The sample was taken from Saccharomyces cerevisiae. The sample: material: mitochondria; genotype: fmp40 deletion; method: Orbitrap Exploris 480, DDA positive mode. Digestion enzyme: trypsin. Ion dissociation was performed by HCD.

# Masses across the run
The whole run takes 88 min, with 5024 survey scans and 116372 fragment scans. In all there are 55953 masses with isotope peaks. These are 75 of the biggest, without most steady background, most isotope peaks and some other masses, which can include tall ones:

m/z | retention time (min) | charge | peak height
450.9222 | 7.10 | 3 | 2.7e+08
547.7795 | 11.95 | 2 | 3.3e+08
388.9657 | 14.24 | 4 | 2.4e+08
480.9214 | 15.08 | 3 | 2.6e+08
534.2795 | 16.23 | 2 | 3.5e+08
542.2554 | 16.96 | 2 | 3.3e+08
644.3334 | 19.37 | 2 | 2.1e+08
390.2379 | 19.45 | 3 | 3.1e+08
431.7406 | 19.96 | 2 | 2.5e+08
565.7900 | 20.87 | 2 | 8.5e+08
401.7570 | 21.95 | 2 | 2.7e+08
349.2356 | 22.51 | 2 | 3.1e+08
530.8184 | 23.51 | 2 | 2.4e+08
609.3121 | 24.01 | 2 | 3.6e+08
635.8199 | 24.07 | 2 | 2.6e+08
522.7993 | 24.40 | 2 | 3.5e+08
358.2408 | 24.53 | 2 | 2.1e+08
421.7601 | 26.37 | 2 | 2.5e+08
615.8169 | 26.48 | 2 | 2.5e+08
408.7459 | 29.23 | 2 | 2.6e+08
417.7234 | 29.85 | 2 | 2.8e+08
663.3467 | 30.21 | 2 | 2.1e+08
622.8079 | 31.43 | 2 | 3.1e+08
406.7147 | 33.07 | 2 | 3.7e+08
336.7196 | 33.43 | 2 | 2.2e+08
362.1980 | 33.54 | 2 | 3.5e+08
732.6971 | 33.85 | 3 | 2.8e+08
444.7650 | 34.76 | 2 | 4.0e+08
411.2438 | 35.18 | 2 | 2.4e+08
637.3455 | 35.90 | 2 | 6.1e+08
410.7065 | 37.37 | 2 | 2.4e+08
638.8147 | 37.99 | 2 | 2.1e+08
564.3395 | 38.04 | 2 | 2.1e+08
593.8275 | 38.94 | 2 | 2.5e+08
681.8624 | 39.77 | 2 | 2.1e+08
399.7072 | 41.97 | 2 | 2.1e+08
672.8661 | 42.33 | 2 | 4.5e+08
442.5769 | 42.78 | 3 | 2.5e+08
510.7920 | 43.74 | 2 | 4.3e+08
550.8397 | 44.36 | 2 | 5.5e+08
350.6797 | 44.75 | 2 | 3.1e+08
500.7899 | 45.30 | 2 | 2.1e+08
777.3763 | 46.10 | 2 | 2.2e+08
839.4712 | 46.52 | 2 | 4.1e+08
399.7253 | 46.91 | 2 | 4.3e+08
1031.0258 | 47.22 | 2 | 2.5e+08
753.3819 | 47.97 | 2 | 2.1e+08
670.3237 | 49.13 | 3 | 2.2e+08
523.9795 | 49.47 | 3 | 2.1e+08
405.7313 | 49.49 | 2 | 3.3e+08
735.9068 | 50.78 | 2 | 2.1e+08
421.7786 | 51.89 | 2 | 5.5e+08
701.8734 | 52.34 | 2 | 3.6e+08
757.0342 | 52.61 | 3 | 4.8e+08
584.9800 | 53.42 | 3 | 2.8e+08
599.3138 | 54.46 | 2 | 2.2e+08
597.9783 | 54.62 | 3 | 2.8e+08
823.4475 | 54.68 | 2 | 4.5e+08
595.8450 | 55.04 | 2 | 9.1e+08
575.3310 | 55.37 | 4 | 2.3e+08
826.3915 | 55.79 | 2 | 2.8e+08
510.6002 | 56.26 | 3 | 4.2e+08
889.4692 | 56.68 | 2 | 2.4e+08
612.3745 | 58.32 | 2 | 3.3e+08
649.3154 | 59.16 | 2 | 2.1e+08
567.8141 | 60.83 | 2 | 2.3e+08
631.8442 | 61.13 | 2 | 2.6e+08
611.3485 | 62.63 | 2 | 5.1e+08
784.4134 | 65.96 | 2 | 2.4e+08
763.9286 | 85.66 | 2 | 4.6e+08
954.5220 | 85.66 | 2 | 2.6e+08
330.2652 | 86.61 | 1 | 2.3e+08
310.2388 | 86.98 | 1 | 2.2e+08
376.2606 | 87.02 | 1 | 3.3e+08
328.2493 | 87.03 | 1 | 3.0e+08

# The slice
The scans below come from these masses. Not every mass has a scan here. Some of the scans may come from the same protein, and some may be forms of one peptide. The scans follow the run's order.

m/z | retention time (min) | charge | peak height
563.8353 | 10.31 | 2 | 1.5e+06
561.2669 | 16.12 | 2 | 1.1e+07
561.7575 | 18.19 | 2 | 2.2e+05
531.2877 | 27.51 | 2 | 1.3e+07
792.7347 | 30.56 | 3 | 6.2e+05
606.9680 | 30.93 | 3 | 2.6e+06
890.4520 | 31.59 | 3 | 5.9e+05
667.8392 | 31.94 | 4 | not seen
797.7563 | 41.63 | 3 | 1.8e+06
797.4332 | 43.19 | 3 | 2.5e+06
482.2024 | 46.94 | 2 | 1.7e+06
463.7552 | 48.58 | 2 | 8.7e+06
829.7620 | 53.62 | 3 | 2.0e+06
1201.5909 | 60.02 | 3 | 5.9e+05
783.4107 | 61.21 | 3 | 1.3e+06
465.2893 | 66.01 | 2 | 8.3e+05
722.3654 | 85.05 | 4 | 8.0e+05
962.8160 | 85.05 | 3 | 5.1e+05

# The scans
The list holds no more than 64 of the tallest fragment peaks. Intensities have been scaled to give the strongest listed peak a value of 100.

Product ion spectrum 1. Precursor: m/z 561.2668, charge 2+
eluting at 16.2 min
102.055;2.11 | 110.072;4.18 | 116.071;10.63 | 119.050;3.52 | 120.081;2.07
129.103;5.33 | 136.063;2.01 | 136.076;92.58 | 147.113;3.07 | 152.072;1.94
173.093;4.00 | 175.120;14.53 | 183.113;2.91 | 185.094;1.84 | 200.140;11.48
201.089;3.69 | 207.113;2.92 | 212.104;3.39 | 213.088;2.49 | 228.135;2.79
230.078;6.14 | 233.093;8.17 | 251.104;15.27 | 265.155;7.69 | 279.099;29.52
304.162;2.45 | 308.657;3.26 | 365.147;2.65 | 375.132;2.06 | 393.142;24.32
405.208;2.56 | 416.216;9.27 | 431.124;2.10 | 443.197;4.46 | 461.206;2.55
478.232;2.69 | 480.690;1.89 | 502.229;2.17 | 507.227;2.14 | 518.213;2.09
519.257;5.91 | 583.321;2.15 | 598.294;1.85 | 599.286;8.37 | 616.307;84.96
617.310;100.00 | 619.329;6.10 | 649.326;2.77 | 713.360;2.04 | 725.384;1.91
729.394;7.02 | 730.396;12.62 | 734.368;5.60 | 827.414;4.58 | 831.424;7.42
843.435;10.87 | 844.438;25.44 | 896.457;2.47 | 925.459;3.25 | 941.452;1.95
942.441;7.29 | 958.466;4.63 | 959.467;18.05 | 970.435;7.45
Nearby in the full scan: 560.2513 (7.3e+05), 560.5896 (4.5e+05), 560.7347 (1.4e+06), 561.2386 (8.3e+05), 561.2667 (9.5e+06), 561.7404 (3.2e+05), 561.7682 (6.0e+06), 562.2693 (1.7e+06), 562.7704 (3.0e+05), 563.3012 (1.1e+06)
Peptide: YDNLPNTER (firm, 99%)
Protein: Inorganic pyrophosphatase, mitochondrial (PPA2, P28239)
Annotated peaks: 102.055 = imm E, 136.076 = imm Y, 175.120 = y1, 200.140 = NL-CO internal, 212.104 = PN internal, 228.135 = NL internal, 230.078 = DN internal, 251.104 = a2, 279.099 = b2, 304.162 = y2, 308.657 = y5++, 365.147 = a3, 375.132 = b3-H2O, 393.142 = b3, 405.208 = y3, 502.229 = y4-NH3, 519.257 = y4, 598.294 = y5-H2O, 599.286 = y5-NH3, 616.307 = y5, 729.394 = y6, 843.435 = y7, 958.466 = y8

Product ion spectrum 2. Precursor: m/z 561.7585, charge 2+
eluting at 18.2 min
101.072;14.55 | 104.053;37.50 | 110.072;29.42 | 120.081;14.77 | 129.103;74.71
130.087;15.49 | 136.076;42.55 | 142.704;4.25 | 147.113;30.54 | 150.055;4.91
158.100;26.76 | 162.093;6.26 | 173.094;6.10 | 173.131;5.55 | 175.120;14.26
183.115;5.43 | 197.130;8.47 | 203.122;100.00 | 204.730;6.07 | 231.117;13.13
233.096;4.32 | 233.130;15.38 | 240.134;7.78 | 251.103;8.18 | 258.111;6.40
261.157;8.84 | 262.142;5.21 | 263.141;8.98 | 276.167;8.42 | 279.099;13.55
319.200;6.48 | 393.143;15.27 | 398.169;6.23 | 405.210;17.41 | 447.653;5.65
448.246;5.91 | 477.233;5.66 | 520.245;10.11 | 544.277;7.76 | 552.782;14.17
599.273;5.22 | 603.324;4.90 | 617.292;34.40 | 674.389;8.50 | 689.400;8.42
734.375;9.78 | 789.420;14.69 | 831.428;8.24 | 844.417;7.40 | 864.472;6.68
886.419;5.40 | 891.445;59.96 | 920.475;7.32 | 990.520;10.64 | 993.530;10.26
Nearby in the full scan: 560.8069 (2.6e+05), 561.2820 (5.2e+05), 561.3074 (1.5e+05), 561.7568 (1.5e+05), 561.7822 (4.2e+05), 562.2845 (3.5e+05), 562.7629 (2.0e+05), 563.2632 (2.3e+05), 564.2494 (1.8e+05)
Compared with scan 1, this peptide measures about 0.98 Da heavier. Shared peaks include that scan's b2, b3, y1 and y3. Shifted by that mass: that scan's y4 to 520.245, y5 to 617.292, y7 to 844.417.
Peptide: YDNLPN(+0.98)TER (firm, 99%)
Protein: Inorganic pyrophosphatase, mitochondrial (PPA2, P28239)
Annotated peaks: 136.076 = imm Y, 175.120 = y1, 251.103 = a2, 279.099 = b2, 393.143 = b3, 405.210 = y3, 520.245 = y4, 617.292 = y5, 844.417 = y7

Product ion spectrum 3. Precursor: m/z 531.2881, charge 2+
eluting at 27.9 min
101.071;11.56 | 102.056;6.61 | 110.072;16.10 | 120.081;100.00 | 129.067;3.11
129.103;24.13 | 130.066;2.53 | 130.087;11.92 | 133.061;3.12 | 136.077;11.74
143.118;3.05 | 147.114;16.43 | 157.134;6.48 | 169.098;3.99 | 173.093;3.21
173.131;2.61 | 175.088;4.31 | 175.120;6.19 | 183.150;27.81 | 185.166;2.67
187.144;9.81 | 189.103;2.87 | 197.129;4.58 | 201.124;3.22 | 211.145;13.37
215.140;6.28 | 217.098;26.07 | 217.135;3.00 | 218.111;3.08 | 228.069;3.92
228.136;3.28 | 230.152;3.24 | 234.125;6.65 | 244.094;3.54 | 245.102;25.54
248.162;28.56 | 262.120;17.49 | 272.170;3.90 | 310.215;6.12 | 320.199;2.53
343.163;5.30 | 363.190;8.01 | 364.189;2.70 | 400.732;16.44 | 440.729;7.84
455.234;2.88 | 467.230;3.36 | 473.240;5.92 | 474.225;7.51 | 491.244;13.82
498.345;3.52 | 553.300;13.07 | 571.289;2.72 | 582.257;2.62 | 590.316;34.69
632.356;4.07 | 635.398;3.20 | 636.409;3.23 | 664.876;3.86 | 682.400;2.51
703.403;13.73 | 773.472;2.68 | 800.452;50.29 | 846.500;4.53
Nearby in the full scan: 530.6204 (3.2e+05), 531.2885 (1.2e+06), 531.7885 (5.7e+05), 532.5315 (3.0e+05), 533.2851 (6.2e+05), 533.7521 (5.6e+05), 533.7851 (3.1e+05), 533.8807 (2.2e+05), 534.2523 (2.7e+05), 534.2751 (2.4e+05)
Peptide: FNPIVQDTK (firm, 99%)
Protein: Inorganic pyrophosphatase, mitochondrial (PPA2, P28239)
Annotated peaks: 101.071 = imm Q, 120.081 = imm F, 129.103 = y1-H2O, 130.087 = y1-NH3, 147.114 = y1, 183.150 = PI-CO internal, 211.145 = PI internal, 228.136 = VQ internal, 230.152 = y2-H2O, 234.125 = a2, 244.094 = QD internal, 248.162 = y2, 262.120 = b2, 310.215 = PIV internal, 343.163 = VQD internal, 363.190 = y3, 400.732 = y7++, 455.234 = b4-NH3, 473.240 = y4-H2O, 474.225 = y4-NH3, 491.244 = y4, 553.300 = PIVQD internal, 590.316 = y5, 703.403 = y6, 800.452 = y7

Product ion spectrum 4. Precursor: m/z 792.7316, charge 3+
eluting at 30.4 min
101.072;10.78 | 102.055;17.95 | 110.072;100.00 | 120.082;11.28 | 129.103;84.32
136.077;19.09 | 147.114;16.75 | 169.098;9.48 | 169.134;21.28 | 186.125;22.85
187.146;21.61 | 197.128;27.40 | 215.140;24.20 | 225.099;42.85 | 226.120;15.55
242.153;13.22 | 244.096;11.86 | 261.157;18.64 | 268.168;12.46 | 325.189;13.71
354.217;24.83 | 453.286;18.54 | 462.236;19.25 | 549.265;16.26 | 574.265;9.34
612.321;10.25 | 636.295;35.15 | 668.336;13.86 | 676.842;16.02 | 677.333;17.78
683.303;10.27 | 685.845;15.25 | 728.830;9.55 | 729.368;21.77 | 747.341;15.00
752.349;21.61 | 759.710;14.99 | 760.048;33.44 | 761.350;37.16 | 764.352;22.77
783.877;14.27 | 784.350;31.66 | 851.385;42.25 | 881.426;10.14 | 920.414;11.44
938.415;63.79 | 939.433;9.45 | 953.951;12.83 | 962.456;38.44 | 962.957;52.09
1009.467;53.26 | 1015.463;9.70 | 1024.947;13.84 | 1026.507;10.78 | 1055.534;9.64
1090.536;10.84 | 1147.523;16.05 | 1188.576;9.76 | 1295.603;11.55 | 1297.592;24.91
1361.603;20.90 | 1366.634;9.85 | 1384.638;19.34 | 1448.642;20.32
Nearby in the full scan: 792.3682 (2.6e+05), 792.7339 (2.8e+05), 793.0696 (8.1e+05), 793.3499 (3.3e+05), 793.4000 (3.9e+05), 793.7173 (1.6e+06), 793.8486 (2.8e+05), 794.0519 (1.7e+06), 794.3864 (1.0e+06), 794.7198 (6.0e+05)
Peptide: VPAGKPLNSFAFHEQYQNSNK (firm, 99%)
Protein: Inorganic pyrophosphatase, mitochondrial (PPA2, P28239)
Annotated peaks: 101.072 = imm Q, 102.055 = imm E, 110.072 = imm H, 120.082 = imm F, 129.103 = y1-H2O, 136.077 = imm Y, 147.114 = y1, 169.134 = a2, 197.128 = b2, 226.120 = PAG internal, 261.157 = y2, 268.168 = b3, 325.189 = b4, 354.217 = PAGK internal, 453.286 = b5, 462.236 = y4, 574.265 = y9++, 759.710 = y20+++, 760.048 = y20+++ isotope, 881.426 = y7, 953.951 = y16-NH3++, 962.456 = y16++, 962.957 = y16++ isotope, 1026.507 = y17++, 1090.536 = y19++, 1147.523 = y9

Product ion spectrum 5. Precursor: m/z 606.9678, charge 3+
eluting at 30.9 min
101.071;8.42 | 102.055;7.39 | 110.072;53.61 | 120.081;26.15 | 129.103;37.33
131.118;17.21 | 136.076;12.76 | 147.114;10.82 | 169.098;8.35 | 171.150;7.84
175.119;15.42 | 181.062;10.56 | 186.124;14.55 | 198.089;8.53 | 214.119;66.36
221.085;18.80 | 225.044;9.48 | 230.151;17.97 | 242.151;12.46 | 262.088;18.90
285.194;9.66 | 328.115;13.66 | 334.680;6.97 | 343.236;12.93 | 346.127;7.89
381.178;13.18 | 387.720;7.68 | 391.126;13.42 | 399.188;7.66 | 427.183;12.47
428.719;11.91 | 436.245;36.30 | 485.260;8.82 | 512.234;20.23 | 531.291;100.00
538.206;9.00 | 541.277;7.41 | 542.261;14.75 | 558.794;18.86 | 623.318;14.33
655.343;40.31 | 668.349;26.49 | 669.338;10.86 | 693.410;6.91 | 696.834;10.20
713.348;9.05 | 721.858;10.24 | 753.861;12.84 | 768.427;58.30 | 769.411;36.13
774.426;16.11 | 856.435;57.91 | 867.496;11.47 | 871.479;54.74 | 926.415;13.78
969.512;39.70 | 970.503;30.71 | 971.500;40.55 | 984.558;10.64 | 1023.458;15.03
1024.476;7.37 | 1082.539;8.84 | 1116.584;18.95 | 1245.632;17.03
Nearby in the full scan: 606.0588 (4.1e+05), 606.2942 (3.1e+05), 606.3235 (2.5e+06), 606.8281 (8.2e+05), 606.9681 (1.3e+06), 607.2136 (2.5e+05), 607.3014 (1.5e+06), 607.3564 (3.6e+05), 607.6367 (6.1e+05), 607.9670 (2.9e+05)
Peptide: GGVVNM(+15.99)EFLSTHPASTR (firm, 99%)
Protein: Mitochondrial metalloendopeptidase OMA1 (OMA1, P36163)
Annotated peaks: 102.055 = imm E, 110.072 = imm H, 120.081 = imm F, 169.098 = PA internal, 175.119 = y1, 186.124 = a3, 214.119 = b3, 262.088 = NM(+15.99) internal, 334.680 = y6++, 428.719 = y8++, 485.260 = y9++, 531.291 = y5, 558.794 = y10++, 623.318 = y11++, 668.349 = y6, 696.834 = y12++, 721.858 = y13-CH4SO++, 753.861 = y13++, 856.435 = y8, 969.512 = y9, 1116.584 = y10, 1245.632 = y11

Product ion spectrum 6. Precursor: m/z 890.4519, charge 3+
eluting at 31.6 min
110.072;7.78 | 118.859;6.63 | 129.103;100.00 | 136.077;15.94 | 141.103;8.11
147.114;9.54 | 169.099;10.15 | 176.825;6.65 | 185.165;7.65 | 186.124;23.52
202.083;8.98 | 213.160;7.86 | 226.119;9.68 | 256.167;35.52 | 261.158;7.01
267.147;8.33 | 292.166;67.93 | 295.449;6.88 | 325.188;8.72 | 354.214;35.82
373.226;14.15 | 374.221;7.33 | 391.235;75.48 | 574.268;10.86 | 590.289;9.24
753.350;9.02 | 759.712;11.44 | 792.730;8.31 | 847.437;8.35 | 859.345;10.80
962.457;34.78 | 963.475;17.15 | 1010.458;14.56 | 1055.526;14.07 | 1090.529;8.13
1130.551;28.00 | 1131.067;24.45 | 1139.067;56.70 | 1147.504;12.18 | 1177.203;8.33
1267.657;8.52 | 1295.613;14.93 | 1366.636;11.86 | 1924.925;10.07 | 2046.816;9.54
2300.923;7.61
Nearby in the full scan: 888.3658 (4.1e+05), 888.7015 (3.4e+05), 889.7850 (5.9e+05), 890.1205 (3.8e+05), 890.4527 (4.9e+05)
Peptide: YKVPAGKPLNSFAFHEQYQNSNK at M+2 (good, 90%)
Protein: Inorganic pyrophosphatase, mitochondrial (PPA2, P28239)
Annotated peaks: 110.072 = imm H, 129.103 = y1-H2O, 136.077 = imm Y, 141.103 = PA-CO internal, 147.114 = y1, 169.099 = PA internal, 186.124 = GK internal, 202.083 = NS internal, 226.119 = PAG internal, 261.158 = y2, 292.166 = b2, 325.188 = PLN internal, 354.214 = PAGK internal, 373.226 = b3-H2O, 391.235 = b3, 574.268 = y9++, 590.289 = y5, 753.350 = y6, 759.712 = y20+++, 792.730 = y21+++, 962.457 = y16++, 1010.458 = y8, 1090.529 = y19++, 1130.551 = y20-NH3++, 1139.067 = y20++, 1147.504 = y9

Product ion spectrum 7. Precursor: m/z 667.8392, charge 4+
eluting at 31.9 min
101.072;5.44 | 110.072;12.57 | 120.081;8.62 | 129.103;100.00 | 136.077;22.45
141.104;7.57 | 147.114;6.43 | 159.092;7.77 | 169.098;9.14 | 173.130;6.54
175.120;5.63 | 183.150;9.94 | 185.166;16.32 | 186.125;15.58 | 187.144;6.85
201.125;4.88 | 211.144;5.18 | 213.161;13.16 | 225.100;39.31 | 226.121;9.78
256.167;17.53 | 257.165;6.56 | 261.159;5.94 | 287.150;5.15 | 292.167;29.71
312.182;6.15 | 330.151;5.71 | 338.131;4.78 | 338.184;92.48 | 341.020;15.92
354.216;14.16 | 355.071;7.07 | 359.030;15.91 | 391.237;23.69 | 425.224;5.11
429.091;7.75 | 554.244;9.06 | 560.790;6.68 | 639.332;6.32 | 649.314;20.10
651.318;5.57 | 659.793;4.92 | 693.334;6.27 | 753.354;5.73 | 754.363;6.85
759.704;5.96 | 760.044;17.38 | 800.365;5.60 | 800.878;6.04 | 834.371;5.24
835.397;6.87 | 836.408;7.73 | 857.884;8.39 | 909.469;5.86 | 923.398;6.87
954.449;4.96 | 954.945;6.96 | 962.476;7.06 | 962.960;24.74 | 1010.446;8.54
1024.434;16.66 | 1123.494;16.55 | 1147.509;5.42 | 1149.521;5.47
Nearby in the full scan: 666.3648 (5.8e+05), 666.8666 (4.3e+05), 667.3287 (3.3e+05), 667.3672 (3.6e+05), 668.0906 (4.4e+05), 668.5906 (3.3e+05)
Relative to scan 4, the neutral mass is about 292.15 Da heavier. The peaks in common include that scan's y1, y2 and y9.
Peptide: YKVPAGKPLN(+0.98)SFAFHEQYQNSNK (good, 85%)
Protein: Inorganic pyrophosphatase, mitochondrial (PPA2, P28239)
Annotated peaks: 101.072 = imm Q, 110.072 = imm H, 120.081 = imm F, 129.103 = y1-H2O, 136.077 = imm Y, 147.114 = y1, 226.121 = PAG internal, 257.165 = AGK internal, 261.159 = y2, 292.167 = b2, 354.216 = PAGK internal, 391.237 = b3, 639.332 = b17+++, 753.354 = y6, 760.044 = y20+++, 800.365 = y13++, 857.884 = y14++, 954.449 = y16-NH3++, 954.945 = y16-NH3++ isotope, 962.960 = y16++, 1010.446 = y8, 1147.509 = y9

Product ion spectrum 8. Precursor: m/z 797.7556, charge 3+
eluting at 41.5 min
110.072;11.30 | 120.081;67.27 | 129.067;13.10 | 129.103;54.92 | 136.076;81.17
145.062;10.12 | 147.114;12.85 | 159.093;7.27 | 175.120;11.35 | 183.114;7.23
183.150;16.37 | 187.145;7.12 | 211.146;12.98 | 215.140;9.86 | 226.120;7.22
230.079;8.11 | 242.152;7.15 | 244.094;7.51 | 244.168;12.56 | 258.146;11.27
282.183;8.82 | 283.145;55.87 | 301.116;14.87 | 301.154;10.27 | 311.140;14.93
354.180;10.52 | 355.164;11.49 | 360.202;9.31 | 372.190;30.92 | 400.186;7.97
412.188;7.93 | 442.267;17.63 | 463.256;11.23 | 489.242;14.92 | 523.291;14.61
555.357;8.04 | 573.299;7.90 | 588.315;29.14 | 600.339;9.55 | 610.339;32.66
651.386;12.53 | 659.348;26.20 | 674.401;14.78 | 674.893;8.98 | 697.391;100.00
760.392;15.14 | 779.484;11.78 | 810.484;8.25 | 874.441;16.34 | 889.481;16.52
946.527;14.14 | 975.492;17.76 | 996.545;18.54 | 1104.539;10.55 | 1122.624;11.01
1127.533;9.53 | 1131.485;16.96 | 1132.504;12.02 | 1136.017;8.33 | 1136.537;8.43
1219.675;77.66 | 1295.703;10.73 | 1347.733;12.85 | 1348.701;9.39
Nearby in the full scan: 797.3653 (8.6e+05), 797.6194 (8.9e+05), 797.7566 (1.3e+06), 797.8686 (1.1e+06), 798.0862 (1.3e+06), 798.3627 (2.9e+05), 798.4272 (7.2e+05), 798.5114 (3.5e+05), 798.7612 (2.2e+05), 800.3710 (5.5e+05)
Peptide: AGN(+0.98)GVTLEDSVKPPSQIPPEVQK (firm, 98%)
Protein: Inorganic pyrophosphatase, mitochondrial (PPA2, P28239)
Annotated peaks: 129.067 = b2, 129.103 = y1-H2O, 147.114 = y1, 230.079 = GN(+0.98)G internal, 244.094 = b3, 258.146 = y2-NH3, 301.116 = b4, 372.190 = a5, 400.186 = b5, 523.291 = PPSQI internal, 600.339 = y5, 610.339 = y11++, 697.391 = y6, 810.484 = y7, 889.481 = y16++, 996.545 = y18++, 1122.624 = y10, 1219.675 = y11

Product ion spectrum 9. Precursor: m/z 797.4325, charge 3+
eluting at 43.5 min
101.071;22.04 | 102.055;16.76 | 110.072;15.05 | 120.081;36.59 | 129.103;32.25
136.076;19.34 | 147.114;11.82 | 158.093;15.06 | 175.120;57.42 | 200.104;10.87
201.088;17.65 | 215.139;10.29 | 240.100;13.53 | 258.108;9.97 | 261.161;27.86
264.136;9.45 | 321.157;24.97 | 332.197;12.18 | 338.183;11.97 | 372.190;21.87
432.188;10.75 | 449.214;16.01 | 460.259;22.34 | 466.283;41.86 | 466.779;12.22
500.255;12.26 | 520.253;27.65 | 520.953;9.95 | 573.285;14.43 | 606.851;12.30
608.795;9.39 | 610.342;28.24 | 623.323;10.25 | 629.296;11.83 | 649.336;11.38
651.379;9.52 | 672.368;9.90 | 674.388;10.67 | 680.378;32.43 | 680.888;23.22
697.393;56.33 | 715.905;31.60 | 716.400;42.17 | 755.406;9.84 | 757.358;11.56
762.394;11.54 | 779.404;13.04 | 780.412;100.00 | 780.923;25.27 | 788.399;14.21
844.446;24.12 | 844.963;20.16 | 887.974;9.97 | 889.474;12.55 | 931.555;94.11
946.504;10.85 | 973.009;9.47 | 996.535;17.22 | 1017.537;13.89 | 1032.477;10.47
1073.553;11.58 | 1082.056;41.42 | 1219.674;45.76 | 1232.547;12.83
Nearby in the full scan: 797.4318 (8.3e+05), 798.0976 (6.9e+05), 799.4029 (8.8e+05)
Compared with scan 8, the neutral mass is about 0.97 Da lighter. Recurring here: that scan's y1, y6, y11, y11++, y16++ and y18++.
Peptide: AGNGVTLEDSVKPPSQIPPEVQK (good, 90%)
Protein: Inorganic pyrophosphatase, mitochondrial (PPA2, P28239)
Annotated peaks: 101.071 = a2, 102.055 = imm E, 129.103 = y1-H2O, 147.114 = y1, 500.255 = b6, 610.342 = y11++, 674.388 = y12++, 697.393 = y6, 889.474 = y16++, 996.535 = y18++, 1219.674 = y11

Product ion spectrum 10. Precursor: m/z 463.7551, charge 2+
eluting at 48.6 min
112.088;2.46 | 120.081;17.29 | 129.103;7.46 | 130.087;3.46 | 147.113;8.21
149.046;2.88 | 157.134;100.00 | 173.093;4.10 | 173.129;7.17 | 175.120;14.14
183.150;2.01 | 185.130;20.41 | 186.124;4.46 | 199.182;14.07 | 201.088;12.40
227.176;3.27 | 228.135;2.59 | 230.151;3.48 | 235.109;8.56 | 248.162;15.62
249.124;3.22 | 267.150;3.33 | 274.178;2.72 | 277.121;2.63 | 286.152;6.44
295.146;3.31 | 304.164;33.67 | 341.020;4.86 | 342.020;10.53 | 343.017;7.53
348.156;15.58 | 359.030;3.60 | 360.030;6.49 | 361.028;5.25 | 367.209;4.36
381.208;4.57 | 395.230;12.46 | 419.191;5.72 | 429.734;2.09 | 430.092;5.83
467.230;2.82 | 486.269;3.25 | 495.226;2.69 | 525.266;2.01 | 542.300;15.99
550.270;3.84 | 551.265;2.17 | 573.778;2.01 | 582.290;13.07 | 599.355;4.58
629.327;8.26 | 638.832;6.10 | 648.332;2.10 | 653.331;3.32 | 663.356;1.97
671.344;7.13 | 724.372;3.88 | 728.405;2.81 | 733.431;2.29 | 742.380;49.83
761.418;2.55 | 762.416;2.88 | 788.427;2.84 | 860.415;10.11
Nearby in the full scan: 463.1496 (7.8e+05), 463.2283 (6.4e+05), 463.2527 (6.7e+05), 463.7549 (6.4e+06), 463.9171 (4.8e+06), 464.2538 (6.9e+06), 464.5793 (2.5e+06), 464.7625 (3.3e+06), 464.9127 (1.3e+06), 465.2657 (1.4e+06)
Peptide: AIAEFFTK (firm, 99%)
Protein: Medium-chain fatty acid ethyl ester synthase/esterase 2 (EHT1, P38295)
Annotated peaks: 120.081 = imm F, 129.103 = y1-H2O, 130.087 = y1-NH3, 147.113 = y1, 157.134 = a2, 173.093 = AE-CO internal, 185.130 = b2, 201.088 = AE internal, 230.151 = y2-H2O, 248.162 = y2, 249.124 = FT internal, 267.150 = FF-CO internal, 277.121 = EF internal, 295.146 = FF internal, 348.156 = AEF internal, 395.230 = y3, 495.226 = AEFF internal, 542.300 = y4, 653.331 = y5-H2O, 671.344 = y5, 724.372 = y6-H2O, 742.380 = y6

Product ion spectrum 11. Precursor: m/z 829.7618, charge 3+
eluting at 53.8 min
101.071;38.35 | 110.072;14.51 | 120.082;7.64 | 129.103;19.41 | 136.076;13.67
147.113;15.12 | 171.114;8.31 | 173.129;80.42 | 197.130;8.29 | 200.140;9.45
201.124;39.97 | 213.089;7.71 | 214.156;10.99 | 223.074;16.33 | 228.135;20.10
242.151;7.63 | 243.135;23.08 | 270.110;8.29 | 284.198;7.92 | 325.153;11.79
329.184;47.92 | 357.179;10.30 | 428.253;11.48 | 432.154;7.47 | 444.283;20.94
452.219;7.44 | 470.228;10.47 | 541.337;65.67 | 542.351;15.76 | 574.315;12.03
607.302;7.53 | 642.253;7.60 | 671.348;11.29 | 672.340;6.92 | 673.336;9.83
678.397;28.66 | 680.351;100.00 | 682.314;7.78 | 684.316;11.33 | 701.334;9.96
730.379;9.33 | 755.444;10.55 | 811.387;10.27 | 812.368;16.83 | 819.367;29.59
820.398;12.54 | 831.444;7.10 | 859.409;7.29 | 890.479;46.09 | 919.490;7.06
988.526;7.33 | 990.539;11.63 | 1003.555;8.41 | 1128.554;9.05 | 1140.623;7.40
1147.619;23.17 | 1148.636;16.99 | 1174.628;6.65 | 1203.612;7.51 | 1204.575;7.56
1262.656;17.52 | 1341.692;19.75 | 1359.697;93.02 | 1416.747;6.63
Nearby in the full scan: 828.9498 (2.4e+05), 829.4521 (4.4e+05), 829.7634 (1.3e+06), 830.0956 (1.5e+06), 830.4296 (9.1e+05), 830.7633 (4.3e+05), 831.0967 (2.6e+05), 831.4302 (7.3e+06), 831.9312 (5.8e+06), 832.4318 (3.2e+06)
Peptide: TVQVNMGELGVPN(+0.98)GSLPDHPPTVK (firm, 99%)
Protein: Medium-chain fatty acid ethyl ester synthase/esterase 2 (EHT1, P38295)
Annotated peaks: 101.071 = imm Q, 110.072 = imm H, 129.103 = y1-H2O, 147.113 = y1, 171.114 = LG internal, 173.129 = a2, 197.130 = VP internal, 200.140 = VQ-CO internal, 201.124 = b2, 213.089 = PN(+0.98) internal, 228.135 = VQ internal, 243.135 = EL internal, 270.110 = PN(+0.98)G internal, 329.184 = b3, 357.179 = GELG internal, 428.253 = b4, 432.154 = NMGE internal, 444.283 = y4, 470.228 = PN(+0.98)GSL internal, 541.337 = y5, 574.315 = y11++, 671.348 = y13-H2O++, 673.336 = b6, 678.397 = y6, 680.351 = y13++, 859.409 = b8, 890.479 = y8, 1003.555 = y9, 1147.619 = y11, 1262.656 = y12, 1341.692 = y13-H2O, 1359.697 = y13

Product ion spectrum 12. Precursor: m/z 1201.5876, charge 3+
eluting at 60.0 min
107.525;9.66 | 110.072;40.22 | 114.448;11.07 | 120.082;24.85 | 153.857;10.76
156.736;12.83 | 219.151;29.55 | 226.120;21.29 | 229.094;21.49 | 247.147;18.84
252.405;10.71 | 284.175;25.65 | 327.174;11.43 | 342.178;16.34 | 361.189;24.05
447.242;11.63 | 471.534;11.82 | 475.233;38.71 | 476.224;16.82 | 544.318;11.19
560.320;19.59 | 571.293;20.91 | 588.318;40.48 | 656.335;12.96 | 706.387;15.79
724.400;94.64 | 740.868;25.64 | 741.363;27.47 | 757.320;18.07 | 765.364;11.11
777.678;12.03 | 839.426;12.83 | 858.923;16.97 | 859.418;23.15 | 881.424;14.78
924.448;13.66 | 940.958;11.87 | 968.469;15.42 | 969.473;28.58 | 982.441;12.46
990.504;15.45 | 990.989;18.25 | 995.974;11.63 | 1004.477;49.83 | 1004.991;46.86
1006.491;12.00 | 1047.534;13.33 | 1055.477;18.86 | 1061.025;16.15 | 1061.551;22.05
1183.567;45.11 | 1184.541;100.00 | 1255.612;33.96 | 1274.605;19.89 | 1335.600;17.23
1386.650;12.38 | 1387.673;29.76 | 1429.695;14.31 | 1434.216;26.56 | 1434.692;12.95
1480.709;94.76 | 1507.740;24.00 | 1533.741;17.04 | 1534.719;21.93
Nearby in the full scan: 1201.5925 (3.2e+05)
Peptide: FVNNIFPYHGYIHNYGAIPQTWEDPTIEHK at M+2 (tentative, 60%) or FVNNIFPYHGYIHN(+0.98)YGAIPQTWEDPTIEHK at M+1 (speculative, 30%)
Either deamidation, or the instrument picked a heavier isotope.
Protein: Inorganic pyrophosphatase, mitochondrial (PPA2, P28239)
Annotated peaks under the best match: 110.072 = imm H, 120.082 = imm F, 219.151 = a2, 226.120 = PQ internal, 229.094 = NN internal, 247.147 = b2, 284.175 = y2, 342.178 = NNI internal, 361.189 = b3, 475.233 = b4, 476.224 = y8-NH3++, 560.320 = a5, 571.293 = b5-NH3, 588.318 = b5, 706.387 = y6-H2O, 724.400 = y6, 740.868 = y12++, 741.363 = y12++ isotope, 757.320 = PQTWED internal, 839.426 = y7, 858.923 = b14++, 859.418 = b14++ isotope, 968.469 = y8, 969.473 = y8 isotope, 990.989 = y17-H2O++, 995.974 = b17-NH3++, 1004.477 = b17++, 1061.025 = b18++, 1255.612 = y10, 1335.600 = b11-NH3, 1480.709 = y12

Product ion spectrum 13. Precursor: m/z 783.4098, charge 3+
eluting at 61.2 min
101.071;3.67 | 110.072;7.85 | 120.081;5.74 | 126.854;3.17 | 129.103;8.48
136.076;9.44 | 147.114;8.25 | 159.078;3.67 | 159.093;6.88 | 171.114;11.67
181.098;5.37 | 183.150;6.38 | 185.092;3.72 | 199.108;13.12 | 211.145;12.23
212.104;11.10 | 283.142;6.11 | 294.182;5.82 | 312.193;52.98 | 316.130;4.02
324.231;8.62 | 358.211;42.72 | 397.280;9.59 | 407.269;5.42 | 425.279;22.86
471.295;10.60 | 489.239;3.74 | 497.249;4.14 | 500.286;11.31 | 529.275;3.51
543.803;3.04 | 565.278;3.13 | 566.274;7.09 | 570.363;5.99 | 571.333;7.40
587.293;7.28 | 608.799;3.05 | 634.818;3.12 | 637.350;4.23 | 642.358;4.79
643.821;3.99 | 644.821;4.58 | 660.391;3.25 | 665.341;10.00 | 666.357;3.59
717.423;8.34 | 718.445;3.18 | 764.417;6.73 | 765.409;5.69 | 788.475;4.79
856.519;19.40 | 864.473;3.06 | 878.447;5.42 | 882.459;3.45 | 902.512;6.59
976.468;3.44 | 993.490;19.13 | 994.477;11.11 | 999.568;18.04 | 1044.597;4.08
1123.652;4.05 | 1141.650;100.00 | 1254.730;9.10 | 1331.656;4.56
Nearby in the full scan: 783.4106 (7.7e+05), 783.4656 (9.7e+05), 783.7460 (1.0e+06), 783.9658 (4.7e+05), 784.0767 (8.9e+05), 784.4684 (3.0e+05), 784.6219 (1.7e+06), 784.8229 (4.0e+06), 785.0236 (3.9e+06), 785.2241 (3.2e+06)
Peptide: WEIHVVNDPTASPNAFVLPGGK (firm, 99%)
Protein: Mitochondrial metalloendopeptidase OMA1 (OMA1, P36163)
Annotated peaks: 110.072 = imm H, 120.081 = imm F, 129.103 = y1-H2O, 147.114 = y1, 159.093 = imm W, 212.104 = PGG internal, 283.142 = PNA internal, 316.130 = b2, 358.211 = y4, 471.295 = y5, 497.249 = b8++, 500.286 = y10++, 543.803 = y11++, 566.274 = b4, 570.363 = y6, 587.293 = b10-H2O++, 637.350 = a5, 665.341 = b5, 717.423 = y7, 764.417 = b6, 788.475 = y8, 878.447 = b7, 902.512 = y9, 976.468 = b8-NH3, 993.490 = b8, 999.568 = y10, 1331.656 = b12-H2O

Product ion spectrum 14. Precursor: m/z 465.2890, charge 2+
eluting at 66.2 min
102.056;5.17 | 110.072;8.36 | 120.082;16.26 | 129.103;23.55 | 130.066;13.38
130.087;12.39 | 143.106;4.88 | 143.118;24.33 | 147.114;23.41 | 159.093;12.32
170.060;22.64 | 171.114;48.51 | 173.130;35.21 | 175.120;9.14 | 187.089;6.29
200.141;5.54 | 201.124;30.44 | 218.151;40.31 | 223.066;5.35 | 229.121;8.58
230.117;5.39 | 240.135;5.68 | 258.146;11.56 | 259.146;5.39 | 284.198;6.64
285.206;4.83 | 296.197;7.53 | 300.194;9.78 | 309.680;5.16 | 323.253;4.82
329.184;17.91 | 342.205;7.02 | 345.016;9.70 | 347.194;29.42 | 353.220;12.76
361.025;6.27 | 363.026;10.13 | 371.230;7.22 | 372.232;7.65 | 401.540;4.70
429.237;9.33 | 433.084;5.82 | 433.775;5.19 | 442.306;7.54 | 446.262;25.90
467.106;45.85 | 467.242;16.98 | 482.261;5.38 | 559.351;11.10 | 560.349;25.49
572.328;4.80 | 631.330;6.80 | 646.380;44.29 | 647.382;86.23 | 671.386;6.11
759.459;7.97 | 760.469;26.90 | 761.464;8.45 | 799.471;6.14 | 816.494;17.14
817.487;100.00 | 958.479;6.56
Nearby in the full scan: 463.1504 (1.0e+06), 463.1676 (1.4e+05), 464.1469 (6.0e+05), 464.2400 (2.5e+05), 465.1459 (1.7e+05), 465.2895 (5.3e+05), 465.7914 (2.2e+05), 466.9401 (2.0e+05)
Peptide: LGLSLVEAK (firm, 99%)
Protein: Large ribosomal subunit protein bL12m (MNP1, P53163)
Annotated peaks: 102.056 = imm E, 129.103 = y1-H2O, 130.087 = y1-NH3, 143.118 = a2, 147.114 = y1, 171.114 = b2, 200.141 = y2-H2O, 201.124 = y2-NH3, 218.151 = y2, 240.135 = GLS-H2O internal, 258.146 = GLS internal, 284.198 = b3, 300.194 = SLV internal, 329.184 = y3-H2O, 342.205 = LVE internal, 347.194 = y3, 353.220 = b4-H2O, 371.230 = b4, 429.237 = y4-NH3, 446.262 = y4, 559.351 = y5, 646.380 = y6, 759.459 = y7, 799.471 = y8-NH3, 816.494 = y8

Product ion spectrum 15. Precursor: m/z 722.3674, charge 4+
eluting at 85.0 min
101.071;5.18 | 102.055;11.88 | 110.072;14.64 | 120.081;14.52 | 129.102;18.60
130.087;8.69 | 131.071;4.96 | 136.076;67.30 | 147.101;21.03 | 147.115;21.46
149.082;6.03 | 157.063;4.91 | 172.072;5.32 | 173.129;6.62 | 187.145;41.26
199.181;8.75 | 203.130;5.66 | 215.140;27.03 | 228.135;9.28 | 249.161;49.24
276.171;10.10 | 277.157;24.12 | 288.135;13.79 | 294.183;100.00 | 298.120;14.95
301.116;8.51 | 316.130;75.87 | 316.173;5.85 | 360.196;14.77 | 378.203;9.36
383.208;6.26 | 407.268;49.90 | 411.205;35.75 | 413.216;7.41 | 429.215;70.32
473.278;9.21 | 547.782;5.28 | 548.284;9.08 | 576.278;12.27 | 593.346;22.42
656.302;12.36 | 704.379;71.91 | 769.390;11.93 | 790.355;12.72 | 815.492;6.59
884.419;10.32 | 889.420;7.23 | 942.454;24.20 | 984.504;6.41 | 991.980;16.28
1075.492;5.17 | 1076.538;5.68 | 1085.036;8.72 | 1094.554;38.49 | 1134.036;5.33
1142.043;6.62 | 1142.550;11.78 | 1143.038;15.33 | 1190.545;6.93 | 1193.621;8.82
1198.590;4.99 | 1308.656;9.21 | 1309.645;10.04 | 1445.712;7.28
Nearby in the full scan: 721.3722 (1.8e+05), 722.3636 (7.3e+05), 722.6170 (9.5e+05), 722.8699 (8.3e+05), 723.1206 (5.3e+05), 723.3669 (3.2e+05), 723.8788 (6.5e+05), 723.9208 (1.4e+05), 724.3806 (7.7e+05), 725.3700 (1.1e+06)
Peptide: YLTLLNGEVGSFFHDVPLDLNEHEK (firm, 99%)
Protein: Inorganic pyrophosphatase, mitochondrial (PPA2, P28239)
Annotated peaks: 102.055 = imm E, 110.072 = imm H, 120.081 = imm F, 129.102 = y1-H2O, 130.087 = y1-NH3, 136.076 = imm Y, 147.115 = y1, 249.161 = a2, 277.157 = b2, 301.116 = NGE internal, 360.196 = b3-H2O, 378.203 = b3, 413.216 = y3, 473.278 = b4-H2O, 547.782 = y9++, 656.302 = y5, 769.390 = y6, 884.419 = y7, 942.454 = y16++, 991.980 = y17++, 1076.538 = y9-H2O, 1085.036 = y19++, 1094.554 = y9, 1142.043 = y20++, 1142.550 = y20++ isotope, 1193.621 = y10, 1198.590 = y21++, 1308.656 = y11, 1445.712 = y12

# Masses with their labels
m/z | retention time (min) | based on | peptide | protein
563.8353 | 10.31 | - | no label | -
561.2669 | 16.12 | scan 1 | YDNLPNTER | PPA2
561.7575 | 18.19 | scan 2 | YDNLPN(+0.98)TER | PPA2
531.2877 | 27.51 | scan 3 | FNPIVQDTK | PPA2
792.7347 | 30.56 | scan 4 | VPAGKPLNSFAFHEQYQNSNK | PPA2
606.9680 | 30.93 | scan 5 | GGVVNM(+15.99)EFLSTHPASTR | OMA1
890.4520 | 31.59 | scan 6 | YKVPAGKPLNSFAFHEQYQNSNK at M+2 | PPA2
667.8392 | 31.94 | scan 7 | YKVPAGKPLN(+0.98)SFAFHEQYQNSNK | PPA2
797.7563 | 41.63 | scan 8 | AGN(+0.98)GVTLEDSVKPPSQIPPEVQK | PPA2
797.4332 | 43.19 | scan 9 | AGNGVTLEDSVKPPSQIPPEVQK | PPA2
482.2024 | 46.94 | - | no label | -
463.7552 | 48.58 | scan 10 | AIAEFFTK | EHT1
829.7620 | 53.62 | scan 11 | TVQVNMGELGVPN(+0.98)GSLPDHPPTVK | EHT1
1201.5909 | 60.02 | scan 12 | FVNNIFPYHGYIHNYGAIPQTWEDPTIEHK at M+2 (uncertain) | PPA2
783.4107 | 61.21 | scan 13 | WEIHVVNDPTASPNAFVLPGGK | OMA1
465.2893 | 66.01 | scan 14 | LGLSLVEAK | MNP1
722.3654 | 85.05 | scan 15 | YLTLLNGEVGSFFHDVPLDLNEHEK | PPA2
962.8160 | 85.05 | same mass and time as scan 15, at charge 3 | YLTLLNGEVGSFFHDVPLDLNEHEK | PPA2

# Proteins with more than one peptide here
- Scans 1, 2, 3, 4, 6, 7, 8, 9, 12 and 15: 7 peptides of Inorganic pyrophosphatase, mitochondrial (PPA2, P28239). These scans cover residues 50-74, 98-106, 112-141, 229-251 and 275-306 of its 310 residues.
- Scans 5 and 13: 2 peptides of Mitochondrial metalloendopeptidase OMA1 (OMA1, P36163). These scans cover residues 159-180 and 295-311 of its 345 residues.
- Scans 10 and 11: 2 peptides of Medium-chain fatty acid ethyl ester synthase/esterase 2 (EHT1, P38295). These scans cover residues 306-329 and 438-445 of its 451 residues.